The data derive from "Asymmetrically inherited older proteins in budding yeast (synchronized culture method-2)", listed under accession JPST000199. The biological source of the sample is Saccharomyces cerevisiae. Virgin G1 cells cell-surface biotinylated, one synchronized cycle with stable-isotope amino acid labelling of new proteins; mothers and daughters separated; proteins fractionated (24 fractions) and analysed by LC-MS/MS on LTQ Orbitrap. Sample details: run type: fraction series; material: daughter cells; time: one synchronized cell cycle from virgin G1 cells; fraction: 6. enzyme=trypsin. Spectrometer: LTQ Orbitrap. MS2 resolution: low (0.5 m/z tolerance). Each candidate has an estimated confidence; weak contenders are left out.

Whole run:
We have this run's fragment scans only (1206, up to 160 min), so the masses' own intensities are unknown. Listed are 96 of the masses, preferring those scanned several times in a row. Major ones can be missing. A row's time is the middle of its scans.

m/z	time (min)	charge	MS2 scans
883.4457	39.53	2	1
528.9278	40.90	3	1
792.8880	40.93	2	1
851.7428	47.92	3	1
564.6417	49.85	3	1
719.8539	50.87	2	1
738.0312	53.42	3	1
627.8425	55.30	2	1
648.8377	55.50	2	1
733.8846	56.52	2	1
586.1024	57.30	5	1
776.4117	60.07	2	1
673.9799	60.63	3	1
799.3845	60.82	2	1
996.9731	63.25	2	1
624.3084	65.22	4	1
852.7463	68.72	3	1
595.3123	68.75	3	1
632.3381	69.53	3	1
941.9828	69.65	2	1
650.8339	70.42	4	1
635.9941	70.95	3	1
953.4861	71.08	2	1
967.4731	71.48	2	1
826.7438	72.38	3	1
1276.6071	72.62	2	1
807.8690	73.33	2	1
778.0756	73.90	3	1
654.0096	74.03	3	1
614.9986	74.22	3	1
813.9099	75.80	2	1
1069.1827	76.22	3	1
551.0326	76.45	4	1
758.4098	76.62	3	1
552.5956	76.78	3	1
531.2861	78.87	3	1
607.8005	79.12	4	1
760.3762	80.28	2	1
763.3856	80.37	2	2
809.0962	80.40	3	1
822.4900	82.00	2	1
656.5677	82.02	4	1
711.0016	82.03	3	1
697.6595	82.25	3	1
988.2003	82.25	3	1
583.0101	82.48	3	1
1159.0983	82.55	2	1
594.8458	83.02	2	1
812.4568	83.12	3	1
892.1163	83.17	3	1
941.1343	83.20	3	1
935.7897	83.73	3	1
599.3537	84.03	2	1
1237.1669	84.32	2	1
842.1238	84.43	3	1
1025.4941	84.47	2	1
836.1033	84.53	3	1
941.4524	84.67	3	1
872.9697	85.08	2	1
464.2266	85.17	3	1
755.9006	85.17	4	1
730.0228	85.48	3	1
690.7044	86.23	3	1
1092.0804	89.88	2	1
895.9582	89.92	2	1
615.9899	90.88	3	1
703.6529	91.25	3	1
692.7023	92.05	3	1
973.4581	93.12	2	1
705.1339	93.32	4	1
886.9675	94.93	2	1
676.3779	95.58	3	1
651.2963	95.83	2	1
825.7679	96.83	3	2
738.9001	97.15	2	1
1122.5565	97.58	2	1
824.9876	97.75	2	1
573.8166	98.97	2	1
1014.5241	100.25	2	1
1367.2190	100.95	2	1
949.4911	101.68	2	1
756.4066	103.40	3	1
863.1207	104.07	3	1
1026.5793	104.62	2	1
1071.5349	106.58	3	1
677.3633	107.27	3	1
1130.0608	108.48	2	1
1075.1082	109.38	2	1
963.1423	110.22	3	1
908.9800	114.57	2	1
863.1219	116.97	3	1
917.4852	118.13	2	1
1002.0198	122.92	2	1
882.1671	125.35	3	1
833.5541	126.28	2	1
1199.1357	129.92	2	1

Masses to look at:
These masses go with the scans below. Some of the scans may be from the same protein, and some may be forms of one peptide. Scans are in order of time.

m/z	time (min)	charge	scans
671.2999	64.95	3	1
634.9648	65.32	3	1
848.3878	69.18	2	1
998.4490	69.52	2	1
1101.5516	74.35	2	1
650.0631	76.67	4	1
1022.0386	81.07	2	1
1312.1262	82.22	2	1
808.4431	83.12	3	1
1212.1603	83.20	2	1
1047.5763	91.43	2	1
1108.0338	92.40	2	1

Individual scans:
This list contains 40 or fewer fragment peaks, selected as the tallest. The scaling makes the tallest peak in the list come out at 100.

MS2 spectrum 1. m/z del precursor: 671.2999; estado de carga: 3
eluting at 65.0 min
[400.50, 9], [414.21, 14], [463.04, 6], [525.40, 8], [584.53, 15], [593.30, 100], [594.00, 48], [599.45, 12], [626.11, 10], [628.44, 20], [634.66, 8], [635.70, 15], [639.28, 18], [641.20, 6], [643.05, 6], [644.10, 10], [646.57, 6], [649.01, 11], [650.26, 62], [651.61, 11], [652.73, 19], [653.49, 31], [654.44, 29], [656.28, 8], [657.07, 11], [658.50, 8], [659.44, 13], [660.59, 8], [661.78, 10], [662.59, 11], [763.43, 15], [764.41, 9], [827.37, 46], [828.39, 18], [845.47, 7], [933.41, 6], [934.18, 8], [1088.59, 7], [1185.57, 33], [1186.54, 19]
Assignments: 845.47 is y6, 1088.59 is y8 +GW, 1185.57 is y9 +P, 593.30 is y9++, 643.05 is y10++ +V, 599.45 is b5, 827.37 is b7 +EV, 414.21 is b7++, 463.04 is b8++ +P, 933.41 is b15++, 639.28 is b11-H2O++, 828.39 is b7 M+1, 1186.54 is y9 M+1
Ranking:
1) HGM[Oxidation]KEEVPGWQEYYDK	90%

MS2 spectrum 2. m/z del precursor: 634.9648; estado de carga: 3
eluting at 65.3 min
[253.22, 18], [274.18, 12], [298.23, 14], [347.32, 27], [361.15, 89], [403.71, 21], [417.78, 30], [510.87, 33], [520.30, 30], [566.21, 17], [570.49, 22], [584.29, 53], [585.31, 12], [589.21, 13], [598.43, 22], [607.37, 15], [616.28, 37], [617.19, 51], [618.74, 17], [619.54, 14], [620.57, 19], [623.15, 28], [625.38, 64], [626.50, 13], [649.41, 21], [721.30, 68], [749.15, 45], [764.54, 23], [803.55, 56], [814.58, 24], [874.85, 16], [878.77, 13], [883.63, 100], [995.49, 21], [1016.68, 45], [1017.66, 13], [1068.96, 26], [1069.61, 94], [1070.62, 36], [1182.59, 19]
Assignments: 1069.61 is y9, 1182.59 is y10 +I, 803.55 is y14++, 298.23 is b2 +HC[Carbamidomethyl], 584.29 is b5 +ASQ, 721.30 is b6 +H, 361.15 is b6++, 417.78 is b7++ +I, 510.87 is b9++ +GE, 995.49 is y8-NH3, 566.21 is b5-H2O, 883.63 is y7 or y15++, 585.31 is b5 M+1, 1070.62 is y9 M+1
Ranking:
1) HC[Carbamidomethyl]ASQHIGELDIEMEK[Label:13C(6)]	80%
2) something unlisted	20%

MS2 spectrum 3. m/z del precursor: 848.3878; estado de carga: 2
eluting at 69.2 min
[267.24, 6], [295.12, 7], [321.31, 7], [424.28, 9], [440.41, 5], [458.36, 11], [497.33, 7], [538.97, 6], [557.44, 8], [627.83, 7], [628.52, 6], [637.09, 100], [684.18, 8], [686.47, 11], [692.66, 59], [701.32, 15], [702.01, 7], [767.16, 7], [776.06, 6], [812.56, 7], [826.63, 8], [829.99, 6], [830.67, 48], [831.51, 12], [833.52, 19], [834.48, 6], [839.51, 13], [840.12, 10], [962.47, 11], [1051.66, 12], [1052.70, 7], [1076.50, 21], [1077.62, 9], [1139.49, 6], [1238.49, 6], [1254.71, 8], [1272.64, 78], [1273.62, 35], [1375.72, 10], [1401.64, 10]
Assignments: 321.31 is y3 +SSK, 458.36 is y4 +H, 557.44 is y5 +V, 686.47 is y6 +E, 833.52 is y7 +F, 962.47 is y8 +E, 1076.50 is y9 +N, 538.97 is y9++, 1272.64 is y11 +PV, 637.09 is y11++, 1401.64 is y12 +E, 701.32 is y12++, 767.16 is y13++ +M, 295.12 is b2 +YM, 424.28 is b3 +E, 1139.49 is b9, 1238.49 is b10 +V, 1375.72 is b11 +H, 440.41 is y4-H2O, 1254.71 is y11-H2O, 627.83 is y11-H2O++, 692.66 is y12-H2O++, 267.24 is a2, 839.51 is precursor-H2O++, 834.48 is y7 M+1, 1077.62 is y9 M+1, 1273.62 is y11 M+1
Ranking:
1) YMEPVNEFEVHSSK	99%

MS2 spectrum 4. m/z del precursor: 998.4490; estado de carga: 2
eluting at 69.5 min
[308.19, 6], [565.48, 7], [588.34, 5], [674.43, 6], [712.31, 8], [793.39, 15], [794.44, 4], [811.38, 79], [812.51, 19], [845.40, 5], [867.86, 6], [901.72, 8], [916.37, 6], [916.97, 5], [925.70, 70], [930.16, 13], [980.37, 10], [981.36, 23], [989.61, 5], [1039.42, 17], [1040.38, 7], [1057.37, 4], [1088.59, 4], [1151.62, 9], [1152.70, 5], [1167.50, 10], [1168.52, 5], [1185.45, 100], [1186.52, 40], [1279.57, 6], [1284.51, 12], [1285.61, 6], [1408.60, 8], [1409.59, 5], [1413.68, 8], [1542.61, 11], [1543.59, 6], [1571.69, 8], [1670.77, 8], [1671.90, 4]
Compared with scan 1, this peptide measures about 15.99 Da lighter. Shared peaks include scan 1's y6, y8 and y9. Moved by the same mass, divided by the ion's charge: that scan's b7 to 811.38, b15++ to 925.70.
Assignments: 588.34 is y4, 845.40 is y6 +QE, 1088.59 is y8 +GW, 1185.45 is y9 +P, 1284.51 is y10 +V, 1413.68 is y11 +E, 1542.61 is y12 +E, 1670.77 is y13 +K, 930.16 is y15++ +GM, 712.31 is b6, 811.38 is b7 +V, 1151.62 is b10 +PGW, 1279.57 is b11 +Q, 1408.60 is b12 +E, 1571.69 is b13 +Y, 867.86 is b14++ +Y, 925.70 is b15++ +D, 1167.50 is y9-H2O, 308.19 is b3-H2O, 793.39 is b7-H2O, 989.61 is precursor-H2O++, 812.51 is b7 M+1, 1152.70 is b10 M+1, 1186.52 is y9 M+1, 1285.61 is y10 M+1, 1409.59 is b12 M+1, 1543.59 is y12 M+1, 1671.90 is y13 M+1
Ranking:
1) HGMKEEVPGWQEYYDK	99%

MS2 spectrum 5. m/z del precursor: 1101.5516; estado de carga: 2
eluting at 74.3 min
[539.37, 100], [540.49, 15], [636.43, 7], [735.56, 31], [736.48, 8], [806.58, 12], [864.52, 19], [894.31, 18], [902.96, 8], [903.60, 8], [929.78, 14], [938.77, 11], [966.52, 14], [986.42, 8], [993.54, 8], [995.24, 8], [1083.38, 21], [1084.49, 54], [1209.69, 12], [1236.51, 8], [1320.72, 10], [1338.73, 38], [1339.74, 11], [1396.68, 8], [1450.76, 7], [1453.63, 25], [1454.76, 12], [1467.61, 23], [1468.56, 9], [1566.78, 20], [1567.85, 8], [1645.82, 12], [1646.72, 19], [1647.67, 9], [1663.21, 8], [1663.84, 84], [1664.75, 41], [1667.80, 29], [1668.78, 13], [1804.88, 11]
Assignments: 539.37 is y5, 735.56 is y7 +PV, 806.58 is y8 +A, 966.52 is y9 +C[Carbamidomethyl], 1209.69 is y11 +NE, 1338.73 is y12 +E, 1453.63 is y13 +D, 1566.78 is y14 +L, 1667.80 is y15 +T, 1804.88 is y16 +H, 902.96 is y16++, 938.77 is y17++ +A, 995.24 is y18++ +I, 636.43 is b6, 864.52 is b8 +LD, 993.54 is b9 +E, 1236.51 is b11 +NE, 1396.68 is b12 +C[Carbamidomethyl], 1467.61 is b13 +A, 1663.84 is b15 +PV, 1320.72 is y12-H2O, 1450.76 is b13-NH3, 1645.82 is b15-H2O, 1646.72 is b15-NH3, 540.49 is y5 M+1, 736.48 is y7 M+1, 1339.74 is y12 M+1, 1454.76 is y13 M+1, 1468.56 is b13 M+1, 1567.85 is y14 M+1, 1647.67 is b15-NH3 M+1, 1664.75 is b15 M+1, 1668.78 is y15 M+1
Ranking:
1) NVIAHTLDENEC[Carbamidomethyl]APVPPAVR	99%

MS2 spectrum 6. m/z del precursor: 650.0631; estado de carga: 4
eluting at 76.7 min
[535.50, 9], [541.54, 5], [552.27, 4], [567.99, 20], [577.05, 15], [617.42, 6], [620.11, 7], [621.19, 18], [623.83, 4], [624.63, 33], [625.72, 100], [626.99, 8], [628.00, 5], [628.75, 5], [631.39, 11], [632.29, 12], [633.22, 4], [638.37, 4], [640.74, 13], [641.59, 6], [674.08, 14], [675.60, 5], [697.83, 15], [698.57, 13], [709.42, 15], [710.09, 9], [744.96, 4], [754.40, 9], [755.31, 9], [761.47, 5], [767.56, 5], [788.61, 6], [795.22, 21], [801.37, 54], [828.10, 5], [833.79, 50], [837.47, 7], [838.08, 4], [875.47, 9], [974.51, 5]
Assignments: 761.47 is y7, 875.47 is y8 +N, 974.51 is y9 +V, 567.99 is y10++ +C[Carbamidomethyl], 624.63 is y11++ +I, 674.08 is y12++ +V, 709.42 is y13++ +A, 744.96 is y14++ +A, 788.61 is y15++ +S, 801.37 is y22+++, 833.79 is y23+++ +P
Ranking:
1) VPTVEHEDDSAAVIC[Carbamidomethyl]VNGSHVSFK	90%

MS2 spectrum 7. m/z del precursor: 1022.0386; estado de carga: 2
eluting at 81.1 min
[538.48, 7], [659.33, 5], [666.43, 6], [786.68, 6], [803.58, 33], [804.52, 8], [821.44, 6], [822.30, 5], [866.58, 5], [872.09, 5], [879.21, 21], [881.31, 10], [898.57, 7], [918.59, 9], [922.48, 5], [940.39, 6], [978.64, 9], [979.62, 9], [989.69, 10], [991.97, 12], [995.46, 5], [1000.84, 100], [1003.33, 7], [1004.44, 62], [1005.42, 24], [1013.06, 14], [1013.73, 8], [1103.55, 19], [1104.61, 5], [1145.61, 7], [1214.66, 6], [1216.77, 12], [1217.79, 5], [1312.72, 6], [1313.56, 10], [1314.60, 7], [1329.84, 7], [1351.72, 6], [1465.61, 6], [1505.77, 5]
Assignments: 538.48 is y4, 666.43 is y5 +Q, 803.58 is y6 +H, 918.59 is y7 +D, 989.69 is y8 +A, 1103.55 is y9 +N, 1216.77 is y10 +L, 1329.84 is y11 +L, 1505.77 is b14, 1312.72 is y11-NH3, 1013.06 is precursor-H2O++, 804.52 is y6 M+1, 1104.61 is y9 M+1, 1217.79 is y10 M+1
Ranking:
1) EAAAELELLNADHQHILR	99%

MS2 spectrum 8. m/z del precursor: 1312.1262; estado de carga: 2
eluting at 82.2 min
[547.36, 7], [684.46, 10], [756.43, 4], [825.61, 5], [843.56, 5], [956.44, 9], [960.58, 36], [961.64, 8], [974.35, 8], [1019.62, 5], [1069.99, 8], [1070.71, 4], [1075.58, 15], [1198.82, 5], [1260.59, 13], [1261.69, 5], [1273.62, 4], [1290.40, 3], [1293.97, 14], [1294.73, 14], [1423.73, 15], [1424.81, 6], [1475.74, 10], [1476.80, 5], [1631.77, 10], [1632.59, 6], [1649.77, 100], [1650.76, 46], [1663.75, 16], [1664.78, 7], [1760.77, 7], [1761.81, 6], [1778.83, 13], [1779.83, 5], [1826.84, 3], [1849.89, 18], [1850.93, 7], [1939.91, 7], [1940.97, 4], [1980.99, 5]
Assignments: 547.36 is y5, 684.46 is y6 +H, 960.58 is y8 +YI, 1075.58 is y9 +D, 1260.59 is y11 +GK, 1423.73 is y12 +Y, 1649.77 is y14 +PE, 825.61 is y14++, 1778.83 is y15 +E, 1849.89 is y16 +A, 1980.99 is y17 +M, 1019.62 is y18++ +G, 1069.99 is y19++ +T, 1198.82 is y22++ +SAV, 974.35 is b11, 1663.75 is b17, 1826.84 is b18 +Y, 1939.91 is b19 +I, 1631.77 is y14-H2O, 1760.77 is y15-H2O, 756.43 is b9-H2O, 956.44 is b11-H2O, 961.64 is y8 M+1, 1261.69 is y11 M+1, 1424.81 is y12 M+1, 1632.59 is y14-H2O M+1, 1650.76 is y14 M+1, 1664.78 is b17 M+1, 1779.83 is y15 M+1, 1850.93 is y16 M+1, 1940.97 is b19 M+1
Ranking:
1) GGISAVTGMAEPEYGKDYIHSVADR	99%

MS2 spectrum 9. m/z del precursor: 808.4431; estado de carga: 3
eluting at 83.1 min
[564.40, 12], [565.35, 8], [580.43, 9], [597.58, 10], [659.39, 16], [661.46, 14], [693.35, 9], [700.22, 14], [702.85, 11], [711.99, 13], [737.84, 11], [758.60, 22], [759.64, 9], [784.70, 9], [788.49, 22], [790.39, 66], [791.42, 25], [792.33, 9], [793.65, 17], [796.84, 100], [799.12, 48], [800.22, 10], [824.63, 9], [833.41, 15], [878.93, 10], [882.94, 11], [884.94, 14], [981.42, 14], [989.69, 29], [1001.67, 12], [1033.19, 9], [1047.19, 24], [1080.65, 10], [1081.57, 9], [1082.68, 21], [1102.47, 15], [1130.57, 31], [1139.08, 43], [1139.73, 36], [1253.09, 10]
Assignments: 659.39 is y6, 758.60 is y7 +V, 1001.67 is y9 +NE, 793.65 is y14++, 1080.65 is b10, 597.58 is b11++ +L, 661.46 is b12++ +Q, 711.99 is b13++ +T, 989.69 is b18++, 1047.19 is b19++ +D, 1139.08 is b21++ +AI, 824.63 is b15-H2O++, 1082.68 is b20++ or y20-H2O++, 759.64 is y7 M+1, 1081.57 is b10 M+1
Ranking:
1) KIVPNANTLELQTNEVNVDAIK	99%

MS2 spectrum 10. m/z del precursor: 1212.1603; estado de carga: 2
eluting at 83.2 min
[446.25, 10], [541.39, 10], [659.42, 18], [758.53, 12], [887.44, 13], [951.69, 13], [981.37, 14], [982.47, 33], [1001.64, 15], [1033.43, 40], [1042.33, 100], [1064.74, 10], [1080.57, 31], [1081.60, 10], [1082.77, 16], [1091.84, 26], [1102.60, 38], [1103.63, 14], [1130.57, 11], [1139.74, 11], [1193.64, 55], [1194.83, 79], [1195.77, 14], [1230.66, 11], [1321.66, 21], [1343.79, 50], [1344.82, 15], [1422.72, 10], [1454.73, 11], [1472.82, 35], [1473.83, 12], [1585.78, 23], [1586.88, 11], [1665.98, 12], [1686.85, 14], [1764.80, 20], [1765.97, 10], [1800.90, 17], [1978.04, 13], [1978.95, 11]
The same neutral mass as scan 9, in a different charge state and at about the same time. The peaks in common include that scan's b10, y6, y7 and y9.
Assignments: 446.25 is y4, 659.42 is y6 +NV, 758.53 is y7 +V, 887.44 is y8 +E, 1001.64 is y9 +N, 1102.60 is y10 +T, 1230.66 is y11 +Q, 1343.79 is y12 +L, 1472.82 is y13 +E, 1585.78 is y14 +L, 1686.85 is y15 +T, 1800.90 is y16 +N, 1042.33 is y19++ +PNA, 1091.84 is y20++ +V, 951.69 is b9, 1080.57 is b10 +E, 1193.64 is b11 +L, 1321.66 is b12 +Q, 1422.72 is b13 +T, 1665.98 is b15 +NE, 1764.80 is b16 +V, 1978.04 is b18 +NV, 1454.73 is y13-H2O, 1082.77 is b20++ or y20-H2O++, 1081.60 is b10 M+1, 1103.63 is y10 M+1, 1344.82 is y12 M+1, 1473.83 is y13 M+1, 1586.88 is y14 M+1, 1765.97 is b16 M+1, 1978.95 is b18 M+1
Ranking:
1) KIVPNANTLELQTNEVNVDAIK	99%

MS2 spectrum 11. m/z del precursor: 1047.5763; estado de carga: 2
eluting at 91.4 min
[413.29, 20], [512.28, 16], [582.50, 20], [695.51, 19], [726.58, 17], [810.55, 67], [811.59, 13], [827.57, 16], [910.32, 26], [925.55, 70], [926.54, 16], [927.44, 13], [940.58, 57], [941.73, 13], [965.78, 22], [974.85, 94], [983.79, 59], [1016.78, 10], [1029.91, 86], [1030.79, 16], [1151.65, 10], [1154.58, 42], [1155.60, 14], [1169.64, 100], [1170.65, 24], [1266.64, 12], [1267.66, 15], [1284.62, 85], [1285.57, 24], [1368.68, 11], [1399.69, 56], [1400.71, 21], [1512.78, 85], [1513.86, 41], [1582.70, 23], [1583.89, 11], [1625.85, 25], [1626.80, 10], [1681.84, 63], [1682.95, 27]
Assignments: 413.29 is y3 +HEK, 512.28 is y4 +V, 726.58 is y6 +TL, 827.57 is y7 +T, 940.58 is y8 +L, 1169.64 is y11 +GGD, 1284.62 is y12 +D, 1399.69 is y13 +D, 1512.78 is y14 +L, 1625.85 is y15 +I, 983.79 is y18++ +LNL, 582.50 is b5, 695.51 is b6 +L, 810.55 is b7 +D, 925.55 is b8 +D, 1154.58 is b11 +GGD, 1368.68 is b13 +LT, 1681.84 is b16 +TLV, 910.32 is b17++ +H, 1151.65 is y11-H2O, 1266.64 is y12-H2O, 974.85 is b18++ or y18-H2O++, 1267.66 is b12 or y12-NH3, 811.59 is b7 M+1, 926.54 is b8 M+1, 941.73 is y8 M+1, 1155.60 is b11 M+1, 1170.65 is y11 M+1, 1285.57 is y12 M+1, 1400.71 is y13 M+1, 1513.86 is y14 M+1, 1626.80 is y15 M+1, 1682.95 is b16 M+1
Ranking:
1) KLNLILDDGGDLTTLVHEK	99%

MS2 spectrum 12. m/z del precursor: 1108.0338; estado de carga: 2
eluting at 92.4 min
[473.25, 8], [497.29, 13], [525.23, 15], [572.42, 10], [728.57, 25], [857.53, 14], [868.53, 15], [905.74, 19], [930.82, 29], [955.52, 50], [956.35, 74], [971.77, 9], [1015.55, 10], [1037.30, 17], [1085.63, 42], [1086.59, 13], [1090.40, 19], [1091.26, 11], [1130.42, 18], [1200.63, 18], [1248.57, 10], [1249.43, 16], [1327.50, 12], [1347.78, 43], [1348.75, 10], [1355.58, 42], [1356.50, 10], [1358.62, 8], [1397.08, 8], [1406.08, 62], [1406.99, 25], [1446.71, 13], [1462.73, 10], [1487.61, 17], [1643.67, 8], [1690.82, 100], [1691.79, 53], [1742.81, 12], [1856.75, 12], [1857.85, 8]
Assignments: 473.25 is y4, 572.42 is y5 +V, 728.57 is y7 +GV, 857.53 is y8 +E, 956.35 is y9 +V, 1085.63 is y10 +E, 1200.63 is y11 +D, 1347.78 is y12 +F, 1446.71 is y13 +V, 1690.82 is y15 +PF, 971.77 is y17++ +NH, 525.23 is b4, 868.53 is b7 +PFV, 1015.55 is b8 +F, 1130.42 is b9 +D, 1358.62 is b11 +EV, 1487.61 is b12 +E, 1643.67 is b14 +GV, 1742.81 is b15 +V, 1856.75 is b16 +N, 905.74 is y16-H2O++, 497.29 is a4, 1086.59 is y10 M+1, 1348.75 is y12 M+1, 1691.79 is y15 M+1, 1857.85 is b16 M+1
Ranking:
1) IC[Carbamidomethyl]NHPFVFDEVEGVVNPSR	99%

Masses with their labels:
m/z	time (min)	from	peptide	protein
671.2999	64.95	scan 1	HGM[Oxidation]KEEVPGWQEYYDK	EFT1
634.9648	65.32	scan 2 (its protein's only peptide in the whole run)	HC[Carbamidomethyl]ASQHIGELDIEMEK[Label:13C(6)] (uncertain)	RME1, if the peptide is right (rests on one peptide)
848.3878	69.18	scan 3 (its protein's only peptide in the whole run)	YMEPVNEFEVHSSK	OSH3 (rests on one peptide)
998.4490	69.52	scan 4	HGMKEEVPGWQEYYDK	EFT1
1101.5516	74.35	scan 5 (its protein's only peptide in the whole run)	NVIAHTLDENEC[Carbamidomethyl]APVPPAVR	YJL045W (rests on one peptide)
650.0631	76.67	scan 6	VPTVEHEDDSAAVIC[Carbamidomethyl]VNGSHVSFK	-
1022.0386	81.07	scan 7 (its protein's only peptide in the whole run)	EAAAELELLNADHQHILR	RPC53 (rests on one peptide)
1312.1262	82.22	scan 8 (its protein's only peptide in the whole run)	GGISAVTGMAEPEYGKDYIHSVADR	SVF1 (rests on one peptide)
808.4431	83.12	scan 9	KIVPNANTLELQTNEVNVDAIK	DBP5
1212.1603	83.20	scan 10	KIVPNANTLELQTNEVNVDAIK	DBP5
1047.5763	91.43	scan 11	KLNLILDDGGDLTTLVHEK	SAH1
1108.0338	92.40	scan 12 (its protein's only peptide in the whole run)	IC[Carbamidomethyl]NHPFVFDEVEGVVNPSR	STH1 (rests on one peptide)